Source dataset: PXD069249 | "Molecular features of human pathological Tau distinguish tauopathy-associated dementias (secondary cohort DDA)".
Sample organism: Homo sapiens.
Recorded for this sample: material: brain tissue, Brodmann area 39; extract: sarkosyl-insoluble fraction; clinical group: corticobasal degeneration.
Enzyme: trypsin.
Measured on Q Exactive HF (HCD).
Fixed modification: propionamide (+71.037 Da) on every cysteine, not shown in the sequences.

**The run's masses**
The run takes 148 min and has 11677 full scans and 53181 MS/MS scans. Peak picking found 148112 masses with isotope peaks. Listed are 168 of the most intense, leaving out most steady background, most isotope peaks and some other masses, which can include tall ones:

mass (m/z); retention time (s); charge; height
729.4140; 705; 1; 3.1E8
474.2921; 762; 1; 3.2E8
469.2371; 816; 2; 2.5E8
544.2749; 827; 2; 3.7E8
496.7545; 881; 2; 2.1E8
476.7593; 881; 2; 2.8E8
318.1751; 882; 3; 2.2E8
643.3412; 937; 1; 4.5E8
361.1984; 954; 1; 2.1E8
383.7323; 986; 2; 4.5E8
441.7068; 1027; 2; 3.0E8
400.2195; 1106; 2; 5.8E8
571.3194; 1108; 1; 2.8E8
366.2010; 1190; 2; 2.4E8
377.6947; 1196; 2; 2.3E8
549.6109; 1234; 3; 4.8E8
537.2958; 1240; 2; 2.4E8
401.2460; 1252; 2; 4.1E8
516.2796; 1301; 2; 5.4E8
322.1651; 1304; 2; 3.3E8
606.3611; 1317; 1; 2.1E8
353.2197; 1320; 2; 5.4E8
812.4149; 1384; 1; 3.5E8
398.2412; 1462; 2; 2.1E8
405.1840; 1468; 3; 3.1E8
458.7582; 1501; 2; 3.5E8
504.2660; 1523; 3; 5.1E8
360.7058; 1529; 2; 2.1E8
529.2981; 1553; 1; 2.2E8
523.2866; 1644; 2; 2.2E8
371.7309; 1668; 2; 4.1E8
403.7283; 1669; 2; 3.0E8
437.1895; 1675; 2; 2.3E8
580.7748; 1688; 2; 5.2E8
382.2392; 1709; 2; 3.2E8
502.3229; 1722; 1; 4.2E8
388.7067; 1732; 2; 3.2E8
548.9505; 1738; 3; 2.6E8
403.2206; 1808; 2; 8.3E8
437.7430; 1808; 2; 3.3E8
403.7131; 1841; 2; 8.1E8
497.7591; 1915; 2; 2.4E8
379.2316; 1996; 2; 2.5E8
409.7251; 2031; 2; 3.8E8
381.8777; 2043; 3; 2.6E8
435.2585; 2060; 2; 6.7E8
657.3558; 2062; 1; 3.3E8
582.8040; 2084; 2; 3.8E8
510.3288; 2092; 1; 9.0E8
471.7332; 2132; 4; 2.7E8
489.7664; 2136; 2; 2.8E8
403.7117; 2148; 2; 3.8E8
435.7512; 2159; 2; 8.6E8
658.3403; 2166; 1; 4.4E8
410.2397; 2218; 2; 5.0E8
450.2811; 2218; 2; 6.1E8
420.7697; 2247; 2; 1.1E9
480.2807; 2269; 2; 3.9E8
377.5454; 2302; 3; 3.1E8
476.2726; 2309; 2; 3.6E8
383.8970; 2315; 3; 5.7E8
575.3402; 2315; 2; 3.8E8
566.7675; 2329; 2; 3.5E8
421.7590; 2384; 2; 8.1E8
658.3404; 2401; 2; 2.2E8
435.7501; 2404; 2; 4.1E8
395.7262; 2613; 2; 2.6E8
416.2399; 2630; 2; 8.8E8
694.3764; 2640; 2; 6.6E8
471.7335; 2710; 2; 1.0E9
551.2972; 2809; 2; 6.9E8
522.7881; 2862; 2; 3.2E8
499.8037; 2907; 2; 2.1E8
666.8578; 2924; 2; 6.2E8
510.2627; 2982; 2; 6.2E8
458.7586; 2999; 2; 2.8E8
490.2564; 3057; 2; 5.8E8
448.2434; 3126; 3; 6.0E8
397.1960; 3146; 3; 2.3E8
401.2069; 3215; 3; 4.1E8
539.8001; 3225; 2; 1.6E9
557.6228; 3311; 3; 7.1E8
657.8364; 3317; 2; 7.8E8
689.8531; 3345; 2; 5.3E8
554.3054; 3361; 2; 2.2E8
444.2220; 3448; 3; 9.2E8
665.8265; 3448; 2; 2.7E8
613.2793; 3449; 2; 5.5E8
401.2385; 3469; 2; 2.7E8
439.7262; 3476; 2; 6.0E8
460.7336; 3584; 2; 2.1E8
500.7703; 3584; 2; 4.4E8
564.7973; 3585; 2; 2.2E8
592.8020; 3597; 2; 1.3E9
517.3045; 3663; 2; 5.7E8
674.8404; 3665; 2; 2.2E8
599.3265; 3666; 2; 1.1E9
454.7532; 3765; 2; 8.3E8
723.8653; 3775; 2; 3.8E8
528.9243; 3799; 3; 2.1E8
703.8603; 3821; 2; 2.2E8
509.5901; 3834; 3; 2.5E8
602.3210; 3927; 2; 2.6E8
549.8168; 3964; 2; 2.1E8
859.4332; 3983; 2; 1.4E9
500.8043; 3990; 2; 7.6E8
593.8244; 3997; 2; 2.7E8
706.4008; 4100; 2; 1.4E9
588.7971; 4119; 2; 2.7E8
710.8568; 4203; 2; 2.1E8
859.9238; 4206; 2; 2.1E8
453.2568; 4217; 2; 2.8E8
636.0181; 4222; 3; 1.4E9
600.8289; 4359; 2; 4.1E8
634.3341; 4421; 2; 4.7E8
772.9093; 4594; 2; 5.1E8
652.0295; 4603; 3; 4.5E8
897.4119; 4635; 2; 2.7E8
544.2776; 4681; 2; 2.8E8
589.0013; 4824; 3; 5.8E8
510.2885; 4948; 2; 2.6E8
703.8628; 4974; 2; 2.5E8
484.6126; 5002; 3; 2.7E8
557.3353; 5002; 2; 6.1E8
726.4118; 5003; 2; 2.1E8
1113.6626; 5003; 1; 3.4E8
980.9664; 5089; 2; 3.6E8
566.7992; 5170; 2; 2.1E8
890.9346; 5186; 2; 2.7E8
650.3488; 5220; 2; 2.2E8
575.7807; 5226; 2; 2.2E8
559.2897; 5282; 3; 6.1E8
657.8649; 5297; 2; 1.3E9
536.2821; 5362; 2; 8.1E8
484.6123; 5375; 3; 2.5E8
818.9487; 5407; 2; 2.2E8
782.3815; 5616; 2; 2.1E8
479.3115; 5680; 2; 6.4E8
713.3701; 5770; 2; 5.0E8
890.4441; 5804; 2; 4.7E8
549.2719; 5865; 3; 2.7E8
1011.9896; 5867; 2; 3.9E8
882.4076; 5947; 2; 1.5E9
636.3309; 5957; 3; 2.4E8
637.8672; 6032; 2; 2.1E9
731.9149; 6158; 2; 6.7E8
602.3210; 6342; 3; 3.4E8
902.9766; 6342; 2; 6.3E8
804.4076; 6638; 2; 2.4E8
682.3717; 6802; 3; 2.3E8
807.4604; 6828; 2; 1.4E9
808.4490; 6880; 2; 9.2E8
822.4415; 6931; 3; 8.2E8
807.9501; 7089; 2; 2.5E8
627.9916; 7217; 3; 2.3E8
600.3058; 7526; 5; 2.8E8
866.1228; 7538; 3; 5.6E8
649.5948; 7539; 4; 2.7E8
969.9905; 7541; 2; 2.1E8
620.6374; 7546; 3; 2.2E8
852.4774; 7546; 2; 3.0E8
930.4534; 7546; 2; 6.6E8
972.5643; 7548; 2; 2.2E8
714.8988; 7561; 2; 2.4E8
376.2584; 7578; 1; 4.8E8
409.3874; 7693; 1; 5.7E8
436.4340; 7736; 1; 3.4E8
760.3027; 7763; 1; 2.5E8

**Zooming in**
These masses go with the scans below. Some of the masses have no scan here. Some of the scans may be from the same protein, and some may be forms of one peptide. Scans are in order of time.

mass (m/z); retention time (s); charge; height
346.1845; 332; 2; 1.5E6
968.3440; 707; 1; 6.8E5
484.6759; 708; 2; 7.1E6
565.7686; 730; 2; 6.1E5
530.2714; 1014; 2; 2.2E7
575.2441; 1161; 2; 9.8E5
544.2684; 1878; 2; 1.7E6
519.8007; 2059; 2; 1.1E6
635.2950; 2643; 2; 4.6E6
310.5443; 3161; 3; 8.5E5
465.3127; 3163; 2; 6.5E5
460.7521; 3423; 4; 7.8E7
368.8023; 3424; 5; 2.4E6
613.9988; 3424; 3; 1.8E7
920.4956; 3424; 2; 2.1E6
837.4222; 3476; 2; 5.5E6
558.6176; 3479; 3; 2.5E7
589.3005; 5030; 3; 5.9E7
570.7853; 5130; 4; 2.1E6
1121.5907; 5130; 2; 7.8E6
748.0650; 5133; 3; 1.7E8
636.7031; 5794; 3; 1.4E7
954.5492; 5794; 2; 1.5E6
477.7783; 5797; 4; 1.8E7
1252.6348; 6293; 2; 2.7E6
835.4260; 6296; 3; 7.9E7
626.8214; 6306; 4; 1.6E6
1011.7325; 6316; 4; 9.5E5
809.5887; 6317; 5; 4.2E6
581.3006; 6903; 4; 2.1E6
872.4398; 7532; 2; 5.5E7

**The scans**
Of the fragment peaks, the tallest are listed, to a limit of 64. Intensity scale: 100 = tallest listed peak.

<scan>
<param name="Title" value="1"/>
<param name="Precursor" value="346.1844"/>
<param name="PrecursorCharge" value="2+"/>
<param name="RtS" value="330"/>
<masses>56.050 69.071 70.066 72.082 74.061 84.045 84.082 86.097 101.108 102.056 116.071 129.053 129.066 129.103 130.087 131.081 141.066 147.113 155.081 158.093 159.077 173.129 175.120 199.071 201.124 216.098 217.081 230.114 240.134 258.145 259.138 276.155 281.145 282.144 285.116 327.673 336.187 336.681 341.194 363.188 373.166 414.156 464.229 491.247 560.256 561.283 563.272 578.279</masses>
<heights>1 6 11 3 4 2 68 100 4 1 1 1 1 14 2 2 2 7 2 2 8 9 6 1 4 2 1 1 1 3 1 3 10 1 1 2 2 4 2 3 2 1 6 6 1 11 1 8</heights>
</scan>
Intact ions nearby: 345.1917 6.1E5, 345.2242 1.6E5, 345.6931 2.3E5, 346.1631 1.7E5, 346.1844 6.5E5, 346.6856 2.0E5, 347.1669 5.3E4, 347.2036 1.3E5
Peptide matches:
  ISGASEK (0.99)
Protein: Glutamate dehydrogenase 1, mitochondrial (GLUD1, P00367) (or a close relative)
Matched peaks:
147.113	y1
276.155	y2
363.188	y3
491.247	y5
578.279	y6
201.124	b2
258.145	b3
129.103	y1-H2O
130.087	y1-NH3
240.134	b3-H2O
173.129	a2
129.066	GA internal
131.081	AS-CO internal
141.066	AS-H2O internal
159.077	AS internal
199.071	SE-H2O internal
216.098	SGA internal
217.081	SE internal
84.045	imm(E-H2O)
84.082	imm(K-NH3)
86.097	imm(L/I)
101.108	imm(K)
102.056	imm(E)

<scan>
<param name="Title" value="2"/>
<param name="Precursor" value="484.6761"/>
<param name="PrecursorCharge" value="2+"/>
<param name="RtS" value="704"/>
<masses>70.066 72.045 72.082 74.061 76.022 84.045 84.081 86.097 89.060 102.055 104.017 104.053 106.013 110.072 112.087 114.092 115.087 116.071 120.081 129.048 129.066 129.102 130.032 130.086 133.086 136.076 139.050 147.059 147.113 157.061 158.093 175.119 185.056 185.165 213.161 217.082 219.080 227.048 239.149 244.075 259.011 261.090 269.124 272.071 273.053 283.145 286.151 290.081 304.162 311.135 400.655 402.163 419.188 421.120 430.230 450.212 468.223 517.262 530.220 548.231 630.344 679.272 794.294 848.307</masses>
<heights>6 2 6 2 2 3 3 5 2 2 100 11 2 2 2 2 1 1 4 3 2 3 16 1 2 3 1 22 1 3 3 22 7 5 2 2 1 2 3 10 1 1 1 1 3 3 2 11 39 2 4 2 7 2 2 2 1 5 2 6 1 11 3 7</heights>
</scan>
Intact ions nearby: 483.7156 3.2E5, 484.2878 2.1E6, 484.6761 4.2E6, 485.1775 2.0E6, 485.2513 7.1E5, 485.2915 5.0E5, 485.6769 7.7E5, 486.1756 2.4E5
Peptide matches:
  CDMEDER (0.99)
Protein: Ras-related protein Rab-3A (RAB3A, P20336) (or a close relative)
Matched peaks:
175.119	y1
304.162	y2
419.188	y3
548.231	y4
679.272	y5
794.294	y6
290.081	b2
421.120	b3
158.093	y1-NH3
286.151	y2-H2O
402.163	y3-NH3
530.220	y4-H2O
272.071	b2-H2O
147.059	a1
84.045	imm(E-H2O)
102.055	imm(E)
104.053	imm(M)
112.087	imm(R-NH3)

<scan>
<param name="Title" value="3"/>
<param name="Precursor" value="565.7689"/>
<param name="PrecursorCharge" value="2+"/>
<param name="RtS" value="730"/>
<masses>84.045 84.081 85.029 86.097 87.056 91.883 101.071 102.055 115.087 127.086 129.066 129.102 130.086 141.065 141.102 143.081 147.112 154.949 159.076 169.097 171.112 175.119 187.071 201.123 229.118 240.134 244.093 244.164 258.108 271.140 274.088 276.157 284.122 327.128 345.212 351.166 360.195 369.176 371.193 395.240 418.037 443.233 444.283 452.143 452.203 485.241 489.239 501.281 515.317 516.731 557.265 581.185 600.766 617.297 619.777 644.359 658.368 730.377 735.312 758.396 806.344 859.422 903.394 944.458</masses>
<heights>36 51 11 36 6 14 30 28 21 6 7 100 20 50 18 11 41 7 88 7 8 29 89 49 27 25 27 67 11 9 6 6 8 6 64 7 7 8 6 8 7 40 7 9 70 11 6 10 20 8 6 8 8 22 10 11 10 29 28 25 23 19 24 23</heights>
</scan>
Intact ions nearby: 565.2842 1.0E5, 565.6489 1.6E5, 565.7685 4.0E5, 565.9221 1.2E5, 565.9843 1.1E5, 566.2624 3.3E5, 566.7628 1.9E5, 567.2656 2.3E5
Peptide matches:
  GEGENEAVTPK (0.99)
Protein: Reticulon-1 (RTN1, Q16799)
Matched peaks:
147.112	y1
244.164	y2
345.212	y3
444.283	y4
515.317	y5
644.359	y6
758.396	y7
944.458	y9
187.071	b2
244.093	b3
129.102	y1-H2O
130.086	y1-NH3
371.193	y7-NH3++
159.076	a2
84.045	imm(E-H2O)
84.081	imm(K-NH3)
87.056	imm(N)
102.055	imm(E)
Likely also present: AAQELQEGQR, charge 2, m/z 565.28; its peaks: b2 143.081, y1 175.119, b3 271.140, y3 360.195, y4 489.239, y5 617.297, y6 730.377, y7 859.422

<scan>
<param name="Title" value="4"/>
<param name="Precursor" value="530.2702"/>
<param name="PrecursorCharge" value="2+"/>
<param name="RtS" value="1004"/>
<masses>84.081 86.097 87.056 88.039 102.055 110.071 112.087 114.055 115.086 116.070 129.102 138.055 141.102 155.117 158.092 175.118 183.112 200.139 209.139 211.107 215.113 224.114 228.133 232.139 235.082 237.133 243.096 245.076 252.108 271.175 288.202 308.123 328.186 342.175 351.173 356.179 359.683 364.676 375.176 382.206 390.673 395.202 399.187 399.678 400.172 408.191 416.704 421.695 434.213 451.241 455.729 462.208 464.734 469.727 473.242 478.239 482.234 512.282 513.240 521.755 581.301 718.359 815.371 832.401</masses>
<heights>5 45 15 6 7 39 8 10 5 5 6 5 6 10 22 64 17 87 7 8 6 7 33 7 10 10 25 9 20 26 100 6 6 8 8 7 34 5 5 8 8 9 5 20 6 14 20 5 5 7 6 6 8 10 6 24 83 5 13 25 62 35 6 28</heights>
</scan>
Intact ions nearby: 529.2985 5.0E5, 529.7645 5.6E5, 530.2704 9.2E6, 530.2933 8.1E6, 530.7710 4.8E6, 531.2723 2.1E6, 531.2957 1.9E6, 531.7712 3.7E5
Peptide matches:
  NLNHVSYGR (0.99)
Protein: Glutamate dehydrogenase 1, mitochondrial (GLUD1, P00367) (or a close relative)
Matched peaks:
175.118	y1
232.139	y2
395.202	y3
482.234	y4
581.301	y5
718.359	y6
359.683	y6++
832.401	y7
416.704	y7++
473.242	y8++
228.133	b2
342.175	b3
158.092	y1-NH3
215.113	y2-NH3
351.173	y6-NH3++
815.371	y7-NH3
408.191	y7-NH3++
464.734	y8-NH3++
211.107	b2-NH3
462.208	b4-NH3
87.056	a1
200.139	a2
521.755	precursor-NH3++
209.139	HV-CO internal
224.114	NH-CO internal
237.133	HV internal
252.108	NH internal
308.123	SYG internal
86.097	imm(L/I)
110.071	imm(H)
112.087	imm(R-NH3)

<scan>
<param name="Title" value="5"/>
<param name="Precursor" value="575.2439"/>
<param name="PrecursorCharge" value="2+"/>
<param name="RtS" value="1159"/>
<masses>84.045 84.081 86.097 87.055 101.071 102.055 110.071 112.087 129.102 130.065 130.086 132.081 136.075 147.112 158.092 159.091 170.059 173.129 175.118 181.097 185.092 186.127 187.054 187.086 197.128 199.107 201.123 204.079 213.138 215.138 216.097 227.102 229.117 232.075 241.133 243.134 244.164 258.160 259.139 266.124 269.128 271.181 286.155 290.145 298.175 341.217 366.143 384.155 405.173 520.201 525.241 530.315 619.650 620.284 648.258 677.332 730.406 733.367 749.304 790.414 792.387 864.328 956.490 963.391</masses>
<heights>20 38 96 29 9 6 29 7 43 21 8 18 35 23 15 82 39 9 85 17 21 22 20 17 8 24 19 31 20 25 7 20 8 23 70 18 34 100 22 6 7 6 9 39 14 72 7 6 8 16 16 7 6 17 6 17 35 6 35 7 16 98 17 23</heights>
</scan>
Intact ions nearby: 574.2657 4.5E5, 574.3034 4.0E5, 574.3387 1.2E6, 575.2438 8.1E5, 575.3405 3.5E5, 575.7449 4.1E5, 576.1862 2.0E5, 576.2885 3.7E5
Peptide matches:
  WVDTQDDDR (0.99)
Protein: Microtubule-associated protein 2 (MAP2, P11137)
Matched peaks:
175.118	y1
290.145	y2
405.173	y3
520.201	y4
648.258	y5
749.304	y6
864.328	y7
963.391	y8
286.155	b2
158.092	y1-NH3
258.160	a2
84.045	imm(Q-NH3)
101.071	imm(Q)
112.087	imm(R-NH3)
159.091	imm(W)

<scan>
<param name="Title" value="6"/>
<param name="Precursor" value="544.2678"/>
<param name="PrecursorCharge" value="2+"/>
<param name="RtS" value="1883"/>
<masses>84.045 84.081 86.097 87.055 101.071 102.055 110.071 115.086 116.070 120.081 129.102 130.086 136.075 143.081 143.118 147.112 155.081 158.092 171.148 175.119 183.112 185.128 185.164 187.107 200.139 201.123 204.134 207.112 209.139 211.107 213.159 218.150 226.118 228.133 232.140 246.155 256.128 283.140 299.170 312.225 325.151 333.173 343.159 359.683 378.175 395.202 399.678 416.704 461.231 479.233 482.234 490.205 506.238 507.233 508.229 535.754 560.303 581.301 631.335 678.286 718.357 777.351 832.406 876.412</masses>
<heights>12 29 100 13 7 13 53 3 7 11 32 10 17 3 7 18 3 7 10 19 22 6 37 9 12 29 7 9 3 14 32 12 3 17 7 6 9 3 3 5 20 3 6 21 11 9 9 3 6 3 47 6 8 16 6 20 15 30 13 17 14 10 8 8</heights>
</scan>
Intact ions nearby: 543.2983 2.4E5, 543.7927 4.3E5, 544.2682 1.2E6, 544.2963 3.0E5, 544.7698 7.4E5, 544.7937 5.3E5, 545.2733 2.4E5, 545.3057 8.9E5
Compared with scan 4, this peptide measures about 28.00 Da heavier. The peaks in common include that scan's y2, y3, y4, y5, y6, y6++, y7 and y7++. Shifted by that mass: that scan's b2 to 256.128.
Peptide matches:
  [Formyl]-NLNHVSYGR (0.85)
  something else (0.15)
Protein: Glutamate dehydrogenase 1, mitochondrial (GLUD1, P00367) (or a close relative)
Matched peaks:
175.119	y1
232.140	y2
395.202	y3
482.234	y4
581.301	y5
718.357	y6
359.683	y6++
832.406	y7
416.704	y7++
256.128	b2
507.233	b4
158.092	y1-NH3
378.175	y3-NH3
490.205	b4-NH3
228.133	a2
479.233	a4
535.754	precursor-NH3++
187.107	VS internal
86.097	imm(L/I)
87.055	imm(N)
110.071	imm(H)
136.075	imm(Y)

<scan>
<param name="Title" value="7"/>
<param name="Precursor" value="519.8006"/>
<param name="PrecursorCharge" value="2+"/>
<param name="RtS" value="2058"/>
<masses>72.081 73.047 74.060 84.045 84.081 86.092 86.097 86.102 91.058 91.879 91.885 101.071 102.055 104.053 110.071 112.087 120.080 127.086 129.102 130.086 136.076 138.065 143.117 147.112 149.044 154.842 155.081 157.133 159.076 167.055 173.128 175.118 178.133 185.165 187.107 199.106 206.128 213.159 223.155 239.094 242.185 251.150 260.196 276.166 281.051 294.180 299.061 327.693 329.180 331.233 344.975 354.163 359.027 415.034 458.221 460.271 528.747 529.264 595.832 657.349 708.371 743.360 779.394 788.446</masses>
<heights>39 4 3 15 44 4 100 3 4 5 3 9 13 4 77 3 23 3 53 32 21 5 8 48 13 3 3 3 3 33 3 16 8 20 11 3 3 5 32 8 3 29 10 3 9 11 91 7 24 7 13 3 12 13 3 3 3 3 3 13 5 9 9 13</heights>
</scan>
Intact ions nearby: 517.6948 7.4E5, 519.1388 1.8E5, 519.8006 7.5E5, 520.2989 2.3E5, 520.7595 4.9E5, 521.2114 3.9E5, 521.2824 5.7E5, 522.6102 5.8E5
Peptide matches:
  HLSQLEAIK (0.99)
Protein: Voltage-dependent calcium channel subunit alpha-2/delta-3 (CACNA2D3, Q8IZS8)
Matched peaks:
147.112	y1
260.196	y2
331.233	y3
460.271	y4
788.446	y7
251.150	b2
708.371	b6
779.394	b7
129.102	y1-H2O
130.086	y1-NH3
242.185	y2-H2O
223.155	a2
329.180	LSQ internal
458.221	SQLE internal
84.045	imm(E-H2O)
84.081	imm(K-NH3)
86.097	imm(L/I)
101.071	imm(Q)
102.055	imm(E)
110.071	imm(H)

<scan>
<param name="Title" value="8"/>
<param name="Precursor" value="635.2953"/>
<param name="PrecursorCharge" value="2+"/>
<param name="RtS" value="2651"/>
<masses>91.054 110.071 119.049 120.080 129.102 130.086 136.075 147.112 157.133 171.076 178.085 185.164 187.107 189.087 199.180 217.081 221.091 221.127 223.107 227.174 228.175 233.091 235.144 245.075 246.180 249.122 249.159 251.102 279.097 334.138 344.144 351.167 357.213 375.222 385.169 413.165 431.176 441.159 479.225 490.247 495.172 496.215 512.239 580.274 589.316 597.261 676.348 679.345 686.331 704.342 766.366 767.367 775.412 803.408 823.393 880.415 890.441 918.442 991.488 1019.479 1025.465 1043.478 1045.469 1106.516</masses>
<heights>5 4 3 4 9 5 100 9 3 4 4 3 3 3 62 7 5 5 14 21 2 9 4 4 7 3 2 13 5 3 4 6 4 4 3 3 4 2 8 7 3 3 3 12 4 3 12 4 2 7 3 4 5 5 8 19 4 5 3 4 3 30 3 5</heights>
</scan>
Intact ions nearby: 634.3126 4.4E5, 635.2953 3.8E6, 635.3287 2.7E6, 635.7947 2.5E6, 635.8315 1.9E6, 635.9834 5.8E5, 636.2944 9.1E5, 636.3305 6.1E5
Peptide matches:
  YSTDVS[Formyl]VDEVK (0.85)
  something else (0.15)
Protein: Glutamate dehydrogenase 1, mitochondrial (GLUD1, P00367) (or a close relative)
Matched peaks:
147.112	y1
246.180	y2
375.222	y3
490.247	y4
589.316	y5
704.342	y6
803.408	y7
918.442	y8
1019.479	y9
1106.516	y10
251.102	b2
129.102	y1-H2O
130.086	y1-NH3
357.213	y3-H2O
686.331	y6-H2O
233.091	b2-H2O
334.138	b3-H2O
223.107	a2
344.144	VDE internal
431.176	TDVS[Formyl] internal
136.075	imm(Y)

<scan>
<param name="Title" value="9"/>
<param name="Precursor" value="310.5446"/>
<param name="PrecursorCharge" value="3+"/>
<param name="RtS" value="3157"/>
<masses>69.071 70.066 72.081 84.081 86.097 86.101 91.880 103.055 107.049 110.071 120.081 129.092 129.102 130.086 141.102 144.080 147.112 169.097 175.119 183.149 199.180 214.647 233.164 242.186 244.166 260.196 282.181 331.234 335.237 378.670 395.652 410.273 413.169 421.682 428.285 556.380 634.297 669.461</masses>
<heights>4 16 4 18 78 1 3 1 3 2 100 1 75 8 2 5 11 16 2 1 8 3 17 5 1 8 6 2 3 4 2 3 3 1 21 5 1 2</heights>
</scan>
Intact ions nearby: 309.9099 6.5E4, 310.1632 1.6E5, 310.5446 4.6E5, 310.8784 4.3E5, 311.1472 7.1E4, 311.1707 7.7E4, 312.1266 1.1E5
Peptide matches:
  FILKPAIK (0.99)
Protein: Microtubule-associated protein 2 (MAP2, P11137)
Matched peaks:
147.112	y1
260.196	y2
331.234	y3
428.285	y4
214.647	y4++
556.380	y5
669.461	y6
335.237	y6++
129.102	y1-H2O
130.086	y1-NH3
242.186	y2-H2O
410.273	y4-H2O
233.164	a2
141.102	PA-CO internal
169.097	PA internal
282.181	PAI internal
70.066	imm(P)
84.081	imm(K-NH3)
86.097	imm(L/I)
120.081	imm(F)

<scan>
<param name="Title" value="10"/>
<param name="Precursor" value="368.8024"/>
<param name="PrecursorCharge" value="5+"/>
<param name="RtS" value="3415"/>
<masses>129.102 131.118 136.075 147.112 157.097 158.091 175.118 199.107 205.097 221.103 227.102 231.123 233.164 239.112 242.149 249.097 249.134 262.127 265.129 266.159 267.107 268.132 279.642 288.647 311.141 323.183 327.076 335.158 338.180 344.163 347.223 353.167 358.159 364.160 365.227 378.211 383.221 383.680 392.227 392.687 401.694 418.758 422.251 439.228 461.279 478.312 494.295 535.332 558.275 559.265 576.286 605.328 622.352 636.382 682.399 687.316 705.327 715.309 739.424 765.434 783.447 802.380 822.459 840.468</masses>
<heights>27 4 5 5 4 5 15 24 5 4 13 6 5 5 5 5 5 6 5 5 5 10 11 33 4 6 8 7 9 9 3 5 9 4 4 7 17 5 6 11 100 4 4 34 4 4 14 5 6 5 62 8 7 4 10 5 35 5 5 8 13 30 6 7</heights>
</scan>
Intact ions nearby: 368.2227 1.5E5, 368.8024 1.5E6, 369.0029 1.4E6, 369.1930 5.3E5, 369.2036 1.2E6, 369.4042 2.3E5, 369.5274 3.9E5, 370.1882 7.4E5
Peptide matches:
  KHVLFGTVGVPEHTYR (0.98)
Protein: Thy-1 membrane glycoprotein (THY1, P04216)
Matched peaks:
175.118	y1
338.180	y2
439.228	y3
576.286	y4
288.647	y4++
705.327	y5
353.167	y5++
802.380	y6
401.694	y6++
268.132	y6+++
266.159	b2
365.227	b3
478.312	b4
682.399	b6
783.447	b7
392.227	b7++
158.091	y1-NH3
558.275	y4-H2O
559.265	y4-NH3
279.642	y4-H2O++
687.316	y5-H2O
344.163	y5-H2O++
392.687	y6-H2O++
249.134	b2-NH3
765.434	b7-H2O
383.221	b7-H2O++
129.102	VG-CO internal
157.097	VG internal
199.107	PE-CO internal
205.097	FG internal
221.103	HT-H2O internal
227.102	PE internal
239.112	HT internal
249.097	EH-H2O internal
267.107	EH internal
364.160	PEH internal
136.075	imm(Y)

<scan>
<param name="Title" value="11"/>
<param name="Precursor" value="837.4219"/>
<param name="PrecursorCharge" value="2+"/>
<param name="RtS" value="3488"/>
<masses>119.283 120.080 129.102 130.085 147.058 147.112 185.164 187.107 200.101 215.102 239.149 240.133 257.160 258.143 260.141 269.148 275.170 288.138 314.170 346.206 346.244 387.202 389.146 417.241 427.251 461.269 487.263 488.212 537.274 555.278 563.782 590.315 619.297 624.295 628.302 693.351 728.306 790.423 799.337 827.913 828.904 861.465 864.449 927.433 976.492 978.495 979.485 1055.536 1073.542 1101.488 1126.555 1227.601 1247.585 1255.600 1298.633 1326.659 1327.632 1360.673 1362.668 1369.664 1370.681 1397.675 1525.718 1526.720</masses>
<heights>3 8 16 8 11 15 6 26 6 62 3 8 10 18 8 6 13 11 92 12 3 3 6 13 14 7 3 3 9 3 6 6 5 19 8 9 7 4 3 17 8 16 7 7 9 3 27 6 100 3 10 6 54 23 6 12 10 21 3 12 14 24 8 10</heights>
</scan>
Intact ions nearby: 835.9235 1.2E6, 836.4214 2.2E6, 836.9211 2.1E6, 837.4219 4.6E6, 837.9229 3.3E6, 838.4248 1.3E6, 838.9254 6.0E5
Peptide matches:
  DVVICPDASLEDAKK (0.99)
Protein: Parkinson disease protein 7 (PARK7, Q99497)
Matched peaks:
147.112	y1
346.244	y3
461.269	y4
590.315	y5
790.423	y7
861.465	y8
976.492	y9
1073.542	y10
537.274	y10++
1247.585	y11
624.295	y11++
1360.673	y12
215.102	b2
314.170	b3
427.251	b4
129.102	y1-H2O
130.085	y1-NH3
387.202	y7-NH3++
1055.536	y10-H2O
187.107	a2
828.904	precursor-NH3++
260.141	IC-CO internal
288.138	IC internal
Likely also present: AATSRYTLNFEAAQK, charge 2, m/z 835.93; its peaks: y2 275.170, y3 346.206, y4 417.241, b5 487.263, y6 693.351, b8 864.449, b9 978.495

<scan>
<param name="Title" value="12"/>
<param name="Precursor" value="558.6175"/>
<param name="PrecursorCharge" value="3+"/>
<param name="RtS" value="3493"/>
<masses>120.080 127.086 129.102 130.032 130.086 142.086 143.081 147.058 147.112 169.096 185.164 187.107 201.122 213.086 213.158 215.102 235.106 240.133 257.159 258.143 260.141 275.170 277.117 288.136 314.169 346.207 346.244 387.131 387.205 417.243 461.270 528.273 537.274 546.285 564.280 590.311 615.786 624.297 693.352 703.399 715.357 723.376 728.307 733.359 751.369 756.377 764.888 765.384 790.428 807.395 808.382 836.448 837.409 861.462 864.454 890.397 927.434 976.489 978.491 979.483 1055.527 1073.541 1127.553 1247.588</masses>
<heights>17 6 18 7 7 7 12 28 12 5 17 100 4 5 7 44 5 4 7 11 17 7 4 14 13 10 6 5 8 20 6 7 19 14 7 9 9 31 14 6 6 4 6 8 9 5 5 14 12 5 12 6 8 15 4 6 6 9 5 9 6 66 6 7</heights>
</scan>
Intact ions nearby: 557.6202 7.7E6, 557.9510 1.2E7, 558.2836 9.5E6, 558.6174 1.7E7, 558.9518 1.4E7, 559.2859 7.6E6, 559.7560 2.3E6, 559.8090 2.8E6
Same neutral mass as scan 11, at another charge and at about the same time. Shared peaks include that scan's y5, y7, y8, y9, y10, y10++, y11 and y11++.
Peptide matches:
  DVVICPDASLEDAKK (0.99)
Protein: Parkinson disease protein 7 (PARK7, Q99497)
Matched peaks:
147.112	y1
346.244	y3
461.270	y4
590.311	y5
703.399	y6
790.428	y7
861.462	y8
976.489	y9
1073.541	y10
537.274	y10++
1247.588	y11
624.297	y11++
215.102	b2
314.169	b3
129.102	y1-H2O
130.086	y1-NH3
387.205	y7-NH3++
1055.527	y10-H2O
528.273	y10-H2O++
615.786	y11-NH3++
187.107	a2
185.164	VI-CO internal
201.122	SL internal
213.086	PD internal
213.158	VI internal
260.141	IC-CO internal
288.136	IC internal
387.131	CPD internal

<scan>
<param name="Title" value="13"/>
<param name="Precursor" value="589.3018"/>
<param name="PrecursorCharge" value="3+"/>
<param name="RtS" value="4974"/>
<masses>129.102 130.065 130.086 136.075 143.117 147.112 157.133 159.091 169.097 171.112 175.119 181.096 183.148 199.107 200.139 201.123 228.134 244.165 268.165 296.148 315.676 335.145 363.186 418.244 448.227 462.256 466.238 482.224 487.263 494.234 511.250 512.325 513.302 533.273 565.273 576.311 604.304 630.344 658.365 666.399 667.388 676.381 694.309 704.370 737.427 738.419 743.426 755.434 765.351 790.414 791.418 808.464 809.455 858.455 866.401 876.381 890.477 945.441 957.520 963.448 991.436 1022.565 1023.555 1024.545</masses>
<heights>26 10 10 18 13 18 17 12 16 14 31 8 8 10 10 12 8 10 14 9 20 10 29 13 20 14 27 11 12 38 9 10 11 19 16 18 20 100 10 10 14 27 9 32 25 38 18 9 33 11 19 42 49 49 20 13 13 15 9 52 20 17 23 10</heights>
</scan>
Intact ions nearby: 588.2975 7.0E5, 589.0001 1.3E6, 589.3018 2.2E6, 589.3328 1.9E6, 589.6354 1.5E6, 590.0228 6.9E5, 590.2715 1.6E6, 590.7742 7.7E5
Peptide matches:
  [Formyl]-HGGTIPIVPTAEFQDR (0.45)
  HGGT[Formyl]IPIVPTAEFQDR (0.10)
  something else (0.45)
Protein: Glutamate dehydrogenase 1, mitochondrial (GLUD1, P00367), if the peptide is right
Matched peaks under the best match:
175.119	y1
565.273	y4
694.309	y5
765.351	y6
866.401	y7
963.448	y8
482.224	y8++
494.234	b5
296.148	b6++
704.370	b7
945.441	y8-H2O
466.238	a5

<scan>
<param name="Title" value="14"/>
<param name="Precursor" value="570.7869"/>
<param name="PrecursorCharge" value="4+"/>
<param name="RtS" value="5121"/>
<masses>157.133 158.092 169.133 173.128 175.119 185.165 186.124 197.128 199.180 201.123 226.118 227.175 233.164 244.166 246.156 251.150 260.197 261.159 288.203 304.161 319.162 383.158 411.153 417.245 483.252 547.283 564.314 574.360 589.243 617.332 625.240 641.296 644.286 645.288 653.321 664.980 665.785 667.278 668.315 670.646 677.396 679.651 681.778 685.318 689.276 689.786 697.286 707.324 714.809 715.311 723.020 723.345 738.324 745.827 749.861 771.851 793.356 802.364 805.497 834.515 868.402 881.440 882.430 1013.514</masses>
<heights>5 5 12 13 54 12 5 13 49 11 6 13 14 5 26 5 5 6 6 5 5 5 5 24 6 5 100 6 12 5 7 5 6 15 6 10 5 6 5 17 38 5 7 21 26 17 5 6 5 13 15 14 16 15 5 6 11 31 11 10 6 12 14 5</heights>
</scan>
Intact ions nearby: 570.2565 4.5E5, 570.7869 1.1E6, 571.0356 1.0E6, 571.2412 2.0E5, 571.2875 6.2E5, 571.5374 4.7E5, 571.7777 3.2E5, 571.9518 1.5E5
Peptide matches:
  IIAEGANGPTTPEADKIFLER and a potassium ion in place of a proton (+37.956 Da), position not fixed by the fragments (0.40)
  something else (0.60)
Protein: Glutamate dehydrogenase 1, mitochondrial (GLUD1, P00367) (or a close relative), if the peptide is right
Matched peaks:
175.119	y1
304.161	y2
417.245	y3
564.314	y4
677.396	y5
805.497	y6
685.318	y19+++
723.020	y20+++
227.175	b2
802.364	b16++
158.092	y1-NH3
547.283	y4-NH3
793.356	b16-H2O++
199.180	a2
233.164	IF-CO internal
261.159	IF internal

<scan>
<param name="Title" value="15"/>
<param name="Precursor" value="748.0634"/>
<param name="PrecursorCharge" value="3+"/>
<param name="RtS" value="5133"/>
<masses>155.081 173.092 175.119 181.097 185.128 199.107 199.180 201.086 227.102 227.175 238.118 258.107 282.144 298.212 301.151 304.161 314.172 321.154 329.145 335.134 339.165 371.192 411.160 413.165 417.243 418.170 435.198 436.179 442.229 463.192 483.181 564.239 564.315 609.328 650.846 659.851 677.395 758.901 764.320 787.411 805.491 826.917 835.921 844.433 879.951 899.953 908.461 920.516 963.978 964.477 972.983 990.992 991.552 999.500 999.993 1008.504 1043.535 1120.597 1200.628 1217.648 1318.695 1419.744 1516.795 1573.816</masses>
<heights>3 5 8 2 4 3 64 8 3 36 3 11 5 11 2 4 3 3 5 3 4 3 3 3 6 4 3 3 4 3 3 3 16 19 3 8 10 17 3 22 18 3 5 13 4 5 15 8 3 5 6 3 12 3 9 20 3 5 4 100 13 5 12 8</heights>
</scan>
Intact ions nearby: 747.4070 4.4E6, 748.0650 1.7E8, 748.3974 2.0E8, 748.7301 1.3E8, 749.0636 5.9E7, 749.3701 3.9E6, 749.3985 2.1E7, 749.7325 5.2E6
Peptide matches:
  IIAEGANGPTTPEADKIFLER (0.99)
Protein: Glutamate dehydrogenase 1, mitochondrial (GLUD1, P00367) (or a close relative)
Matched peaks:
175.119	y1
304.161	y2
417.243	y3
564.315	y4
677.395	y5
805.491	y6
920.516	y7
991.552	y8
1120.597	y9
1217.648	y10
609.328	y10++
1318.695	y11
659.851	y11++
1419.744	y12
1516.795	y13
758.901	y13++
1573.816	y14
787.411	y14++
844.433	y15++
879.951	y16++
908.461	y17++
972.983	y18++
1008.504	y19++
227.175	b2
298.212	b3
1200.628	y10-NH3
650.846	y11-H2O++
835.921	y15-NH3++
899.953	y17-NH3++
963.978	y18-H2O++
964.477	y18-NH3++
999.500	y19-H2O++
999.993	y19-NH3++
199.180	a2
155.081	GP internal
173.092	AE-CO internal
181.097	PT-H2O internal
185.128	IA internal
199.107	PT internal
201.086	AE internal
227.102	PE internal
258.107	AEG internal
314.172	IAE internal
329.145	AEGA internal
371.192	IAEG internal
413.165	PEAD internal

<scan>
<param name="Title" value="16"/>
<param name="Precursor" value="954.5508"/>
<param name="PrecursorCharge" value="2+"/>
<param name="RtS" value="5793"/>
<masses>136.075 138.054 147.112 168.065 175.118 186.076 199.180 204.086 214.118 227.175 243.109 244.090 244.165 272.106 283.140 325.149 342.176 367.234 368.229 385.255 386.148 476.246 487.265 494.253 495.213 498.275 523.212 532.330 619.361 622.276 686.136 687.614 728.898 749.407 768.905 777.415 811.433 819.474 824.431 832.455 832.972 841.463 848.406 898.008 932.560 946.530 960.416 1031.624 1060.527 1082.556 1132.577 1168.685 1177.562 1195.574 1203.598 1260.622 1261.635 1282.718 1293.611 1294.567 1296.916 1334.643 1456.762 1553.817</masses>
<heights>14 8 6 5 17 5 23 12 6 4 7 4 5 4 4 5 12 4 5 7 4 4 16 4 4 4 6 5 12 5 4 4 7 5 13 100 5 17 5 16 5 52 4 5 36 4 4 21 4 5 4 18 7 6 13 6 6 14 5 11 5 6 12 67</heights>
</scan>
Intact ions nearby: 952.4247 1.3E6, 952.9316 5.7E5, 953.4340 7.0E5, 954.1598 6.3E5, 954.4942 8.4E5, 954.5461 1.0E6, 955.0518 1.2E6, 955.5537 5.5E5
Peptide matches:
  IIKPCNHVLSLSFPIR (0.99)
Protein: Glutamate dehydrogenase 1, mitochondrial (GLUD1, P00367) (or a close relative)
Matched peaks:
175.118	y1
385.255	y3
532.330	y4
619.361	y5
819.474	y7
932.560	y8
1031.624	y9
1168.685	y10
1282.718	y11
1456.762	y12
728.898	y12++
1553.817	y13
777.415	y13++
841.463	y14++
898.008	y15++
227.175	b2
368.229	y3-NH3
768.905	y13-NH3++
832.455	y14-H2O++
199.180	a2
272.106	PC internal
386.148	PCN internal
622.276	PCNHV internal

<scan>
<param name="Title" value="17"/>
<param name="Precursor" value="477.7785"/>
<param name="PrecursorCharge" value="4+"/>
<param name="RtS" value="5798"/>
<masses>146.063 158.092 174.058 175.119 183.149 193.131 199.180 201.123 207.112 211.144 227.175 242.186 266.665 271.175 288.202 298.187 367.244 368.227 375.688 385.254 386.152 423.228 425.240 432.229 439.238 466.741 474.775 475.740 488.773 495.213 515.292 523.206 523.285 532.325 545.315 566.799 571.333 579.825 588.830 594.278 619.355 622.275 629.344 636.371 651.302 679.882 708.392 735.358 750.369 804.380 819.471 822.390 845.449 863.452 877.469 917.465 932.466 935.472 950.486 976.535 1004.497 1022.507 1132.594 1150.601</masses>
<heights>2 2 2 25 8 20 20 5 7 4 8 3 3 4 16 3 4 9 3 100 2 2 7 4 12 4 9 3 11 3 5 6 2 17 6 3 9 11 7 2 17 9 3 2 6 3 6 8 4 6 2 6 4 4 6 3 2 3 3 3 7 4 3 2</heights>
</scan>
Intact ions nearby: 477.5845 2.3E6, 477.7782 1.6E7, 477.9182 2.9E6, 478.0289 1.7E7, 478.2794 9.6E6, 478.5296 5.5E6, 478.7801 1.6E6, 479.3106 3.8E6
The same neutral mass as scan 16, in a different charge state and at about the same time. Shared peaks include scan 16's b2, y1, y3, y4, y5 and y7.
Peptide matches:
  IIKPCNHVLSLSFPIR (0.99)
Protein: Glutamate dehydrogenase 1, mitochondrial (GLUD1, P00367) (or a close relative)
Matched peaks:
175.119	y1
288.202	y2
385.254	y3
193.131	y3++
532.325	y4
266.665	y4++
619.355	y5
819.471	y7
227.175	b2
877.469	b7
439.238	b7++
976.535	b8
488.773	b8++
545.315	b9++
588.830	b10++
158.092	y1-NH3
271.175	y2-NH3
367.244	y3-H2O
368.227	y3-NH3
515.292	y4-NH3
579.825	b10-H2O++
636.371	b11-H2O++
679.882	b12-H2O++
199.180	a2
183.149	PI-CO internal
201.123	LS internal
211.144	PI internal
242.186	IK internal
386.152	PCN internal
523.206	PCNH internal
622.275	PCNHV internal
735.358	PCNHVL internal

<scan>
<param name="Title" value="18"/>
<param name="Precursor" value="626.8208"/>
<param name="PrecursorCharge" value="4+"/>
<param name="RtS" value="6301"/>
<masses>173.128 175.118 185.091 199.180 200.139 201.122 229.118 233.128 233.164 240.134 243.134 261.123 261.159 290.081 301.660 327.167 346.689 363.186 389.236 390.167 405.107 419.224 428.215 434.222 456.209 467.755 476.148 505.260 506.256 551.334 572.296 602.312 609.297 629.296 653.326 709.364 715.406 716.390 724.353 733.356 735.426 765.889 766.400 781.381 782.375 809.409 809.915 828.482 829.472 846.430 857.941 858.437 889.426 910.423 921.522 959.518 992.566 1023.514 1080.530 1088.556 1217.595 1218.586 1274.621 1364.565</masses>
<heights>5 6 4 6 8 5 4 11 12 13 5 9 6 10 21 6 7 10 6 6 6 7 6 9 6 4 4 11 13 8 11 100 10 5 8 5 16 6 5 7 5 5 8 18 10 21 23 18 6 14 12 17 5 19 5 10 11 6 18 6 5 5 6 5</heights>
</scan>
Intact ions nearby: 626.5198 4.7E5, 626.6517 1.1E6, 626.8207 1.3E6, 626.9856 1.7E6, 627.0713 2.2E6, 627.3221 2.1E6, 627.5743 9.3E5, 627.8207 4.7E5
Peptide matches:
  AKPYEGSILEADCDILIPAASEK (0.99)
Protein: Glutamate dehydrogenase 1, mitochondrial (GLUD1, P00367)
Matched peaks:
363.186	y3
434.222	y4
505.260	y5
602.312	y6
301.660	y6++
828.482	y8
200.139	b2
733.356	b7
846.430	b8
959.518	b9
1088.556	b10
1274.621	b12
629.296	b6-NH3
240.134	PAA internal
327.167	PAAS internal
390.167	PYE internal
405.107	DCD internal
456.209	PAASE internal
Likely also present: YPSLSLHGIEGAFSGSGAK, charge 3, m/z 626.65; its peaks: b2 261.123, y5 419.224, y6 506.256, y7 653.326, y9 781.381, y10 910.423, y11 1023.514, y12 1080.530, y13 1217.595

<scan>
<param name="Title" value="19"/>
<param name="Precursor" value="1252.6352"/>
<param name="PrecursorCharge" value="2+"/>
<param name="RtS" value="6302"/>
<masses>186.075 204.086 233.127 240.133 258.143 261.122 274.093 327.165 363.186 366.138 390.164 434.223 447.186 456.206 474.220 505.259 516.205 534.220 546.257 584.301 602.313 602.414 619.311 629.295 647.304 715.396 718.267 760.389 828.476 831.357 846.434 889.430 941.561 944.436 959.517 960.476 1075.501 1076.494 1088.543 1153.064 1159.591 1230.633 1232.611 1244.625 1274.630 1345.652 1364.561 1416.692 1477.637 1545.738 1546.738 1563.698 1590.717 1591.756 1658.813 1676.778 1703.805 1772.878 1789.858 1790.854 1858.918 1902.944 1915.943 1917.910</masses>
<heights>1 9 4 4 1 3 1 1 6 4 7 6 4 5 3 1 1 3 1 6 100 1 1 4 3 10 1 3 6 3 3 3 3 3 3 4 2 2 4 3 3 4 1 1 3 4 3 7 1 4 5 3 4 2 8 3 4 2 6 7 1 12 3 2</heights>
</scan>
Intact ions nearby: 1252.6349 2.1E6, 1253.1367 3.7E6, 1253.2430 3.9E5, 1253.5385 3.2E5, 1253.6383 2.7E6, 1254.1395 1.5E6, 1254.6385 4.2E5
The same neutral mass as scan 18, in a different charge state and at about the same time. Recurring here: that scan's b9, b10, b12, y3, y4, y5, y6 and y8.
Peptide matches:
  AKPYEGSILEADCDILIPAASEK (0.99)
Protein: Glutamate dehydrogenase 1, mitochondrial (GLUD1, P00367)
Matched peaks:
363.186	y3
434.223	y4
505.259	y5
602.313	y6
715.396	y7
828.476	y8
941.561	y9
1230.633	y11
1345.652	y12
1416.692	y13
1545.738	y14
1658.813	y15
1858.918	y17
1915.943	y18
1153.064	y21++
846.434	b8
959.517	b9
1088.543	b10
1159.591	b11
1274.630	b12
1563.698	b14
1676.778	b15
1789.858	b16
1902.944	b17
258.143	y2-H2O
584.301	y6-H2O
629.295	b6-NH3
233.127	PY-CO internal
240.133	PAA internal
261.122	PY internal
327.165	PAAS internal
390.164	PYE internal
447.186	PYEG internal
456.206	PAASE internal
534.220	PYEGS internal
647.304	PYEGSI internal
1546.738	y14 13C
1790.854	b16 13C

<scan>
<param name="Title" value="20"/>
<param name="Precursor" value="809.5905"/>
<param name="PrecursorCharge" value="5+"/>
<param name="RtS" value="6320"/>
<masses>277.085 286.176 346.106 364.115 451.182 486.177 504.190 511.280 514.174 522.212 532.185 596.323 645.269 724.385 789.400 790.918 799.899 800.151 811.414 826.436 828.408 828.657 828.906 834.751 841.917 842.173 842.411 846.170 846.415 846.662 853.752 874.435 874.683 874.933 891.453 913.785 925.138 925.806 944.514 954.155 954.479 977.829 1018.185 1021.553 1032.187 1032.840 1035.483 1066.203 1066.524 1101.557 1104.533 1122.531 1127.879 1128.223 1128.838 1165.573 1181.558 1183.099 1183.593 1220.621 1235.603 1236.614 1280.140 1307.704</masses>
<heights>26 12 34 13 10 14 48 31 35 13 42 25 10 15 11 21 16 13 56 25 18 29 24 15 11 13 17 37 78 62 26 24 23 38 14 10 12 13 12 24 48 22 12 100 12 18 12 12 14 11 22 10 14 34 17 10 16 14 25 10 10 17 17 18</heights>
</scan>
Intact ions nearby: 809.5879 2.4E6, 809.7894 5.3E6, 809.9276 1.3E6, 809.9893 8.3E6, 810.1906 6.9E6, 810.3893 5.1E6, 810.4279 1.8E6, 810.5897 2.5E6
Peptide matches:
  EM[Oxidation]SWIADTYASTIGHYDINAHACVTGKPISQGGIHGR (0.99)
Protein: Glutamate dehydrogenase 1, mitochondrial (GLUD1, P00367) (or a close relative)
Matched peaks:
596.323	y6
724.385	y7
811.414	y8
1021.553	y10
511.280	y10++
1307.704	y13
790.918	y15++
826.436	y16++
1101.557	y21++
1183.099	y22++
834.751	y23+++
1280.140	y24++
853.752	y24+++
891.453	y25+++
925.138	y26+++
954.155	y27+++
977.829	y28+++
1032.187	y29+++
1127.879	y32+++
1165.573	y33+++
277.085	b2
364.115	b3
346.106	b3-H2O
532.185	b4-H2O
645.269	b5-H2O
451.182	ADTY internal
1128.223	y32+++ 13C
1183.593	y22++ 13C

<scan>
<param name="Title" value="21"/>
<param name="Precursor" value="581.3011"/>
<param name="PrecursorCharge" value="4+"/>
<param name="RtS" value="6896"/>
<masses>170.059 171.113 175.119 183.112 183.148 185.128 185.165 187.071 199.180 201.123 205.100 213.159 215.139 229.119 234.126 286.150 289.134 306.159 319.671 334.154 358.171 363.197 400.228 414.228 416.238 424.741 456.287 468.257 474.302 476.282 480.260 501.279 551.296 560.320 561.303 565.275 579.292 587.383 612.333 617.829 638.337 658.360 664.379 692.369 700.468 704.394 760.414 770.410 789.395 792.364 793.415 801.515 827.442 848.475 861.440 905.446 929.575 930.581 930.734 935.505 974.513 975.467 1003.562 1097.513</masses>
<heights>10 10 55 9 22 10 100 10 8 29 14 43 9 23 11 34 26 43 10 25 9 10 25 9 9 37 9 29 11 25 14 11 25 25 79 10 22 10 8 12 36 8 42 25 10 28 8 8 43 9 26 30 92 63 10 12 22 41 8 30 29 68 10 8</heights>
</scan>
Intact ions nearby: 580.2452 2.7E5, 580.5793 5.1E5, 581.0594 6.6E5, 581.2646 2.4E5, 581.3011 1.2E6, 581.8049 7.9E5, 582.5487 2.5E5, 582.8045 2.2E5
Peptide matches:
  KGVEFPMADLDALSPIHTPQR (0.99)
Protein: TOM1-like protein 2 (TOM1L2, Q6ZVM7)
Matched peaks:
175.119	y1
400.228	y3
501.279	y4
638.337	y5
319.671	y5++
848.475	y7
424.741	y7++
935.505	y8
468.257	y8++
560.320	y10++
617.829	y11++
414.228	b4
561.303	b5
658.360	b6
789.395	b7
975.467	b9
286.150	y2-NH3
Likely also present: WFYIASAFR, charge 2, m/z 580.80; its peaks: b2 334.154, y4 480.260, y5 551.296, y6 664.379, y7 827.442, y8 974.513

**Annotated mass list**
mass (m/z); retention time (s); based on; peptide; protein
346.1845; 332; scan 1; ISGASEK; GLUD1 (or a close relative)
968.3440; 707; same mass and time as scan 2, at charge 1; CDMEDER; RAB3A (or a close relative)
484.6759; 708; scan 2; CDMEDER; RAB3A (or a close relative)
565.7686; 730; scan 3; GEGENEAVTPK; RTN1
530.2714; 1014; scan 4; NLNHVSYGR; GLUD1 (or a close relative)
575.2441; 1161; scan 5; WVDTQDDDR; MAP2
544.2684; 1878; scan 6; [Formyl]-NLNHVSYGR; GLUD1 (or a close relative)
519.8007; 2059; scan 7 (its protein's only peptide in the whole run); HLSQLEAIK; CACNA2D3 (rests on one peptide)
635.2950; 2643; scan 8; YSTDVS[Formyl]VDEVK; GLUD1 (or a close relative)
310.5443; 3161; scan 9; FILKPAIK; MAP2
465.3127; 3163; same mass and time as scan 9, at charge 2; FILKPAIK; MAP2
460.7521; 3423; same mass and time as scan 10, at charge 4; KHVLFGTVGVPEHTYR; THY1
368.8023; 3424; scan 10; KHVLFGTVGVPEHTYR; THY1
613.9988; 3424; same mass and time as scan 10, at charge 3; KHVLFGTVGVPEHTYR; THY1
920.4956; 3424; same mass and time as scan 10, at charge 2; KHVLFGTVGVPEHTYR; THY1
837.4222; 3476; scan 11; DVVICPDASLEDAKK; PARK7
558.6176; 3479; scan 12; DVVICPDASLEDAKK; PARK7
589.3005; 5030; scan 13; [Formyl]-HGGTIPIVPTAEFQDR (only a guess); GLUD1, if the peptide is right
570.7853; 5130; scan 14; IIAEGANGPTTPEADKIFLER + a potassium ion in place of a proton (+37.956 Da) (site open) (only a guess); GLUD1 (or a close relative), if the peptide is right
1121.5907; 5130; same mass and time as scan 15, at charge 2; IIAEGANGPTTPEADKIFLER; GLUD1 (or a close relative)
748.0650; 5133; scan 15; IIAEGANGPTTPEADKIFLER; GLUD1 (or a close relative)
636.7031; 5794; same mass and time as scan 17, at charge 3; IIKPCNHVLSLSFPIR; GLUD1 (or a close relative)
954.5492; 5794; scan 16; IIKPCNHVLSLSFPIR; GLUD1 (or a close relative)
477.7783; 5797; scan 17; IIKPCNHVLSLSFPIR; GLUD1 (or a close relative)
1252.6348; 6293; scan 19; AKPYEGSILEADCDILIPAASEK; GLUD1
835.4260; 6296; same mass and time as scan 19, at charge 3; AKPYEGSILEADCDILIPAASEK; GLUD1
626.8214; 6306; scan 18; AKPYEGSILEADCDILIPAASEK; GLUD1
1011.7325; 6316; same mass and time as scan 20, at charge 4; EM[Oxidation]SWIADTYASTIGHYDINAHACVTGKPISQGGIHGR; GLUD1 (or a close relative)
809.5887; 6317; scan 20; EM[Oxidation]SWIADTYASTIGHYDINAHACVTGKPISQGGIHGR; GLUD1 (or a close relative)
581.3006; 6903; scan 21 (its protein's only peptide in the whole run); KGVEFPMADLDALSPIHTPQR; TOM1L2 (rests on one peptide)
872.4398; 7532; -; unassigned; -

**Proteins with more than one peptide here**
- Scans 1, 4, 6, 8, 15, 16, 17, 18, 19 and 20: 7 peptides of Glutamate dehydrogenase 1, mitochondrial (GLUD1, P00367). These scans cover residues 108-123, 152-162, 232-268, 364-386, 400-420, 445-453 and 497-503 of its 558 residues. 6 of the peptides could also come from a close relative. Scans 13 and 14 may belong here too.
- Scans 5 and 9: 2 peptides of Microtubule-associated protein 2 (MAP2, P11137). These scans cover residues 1389-1397 and 1485-1492 of its 1827 residues.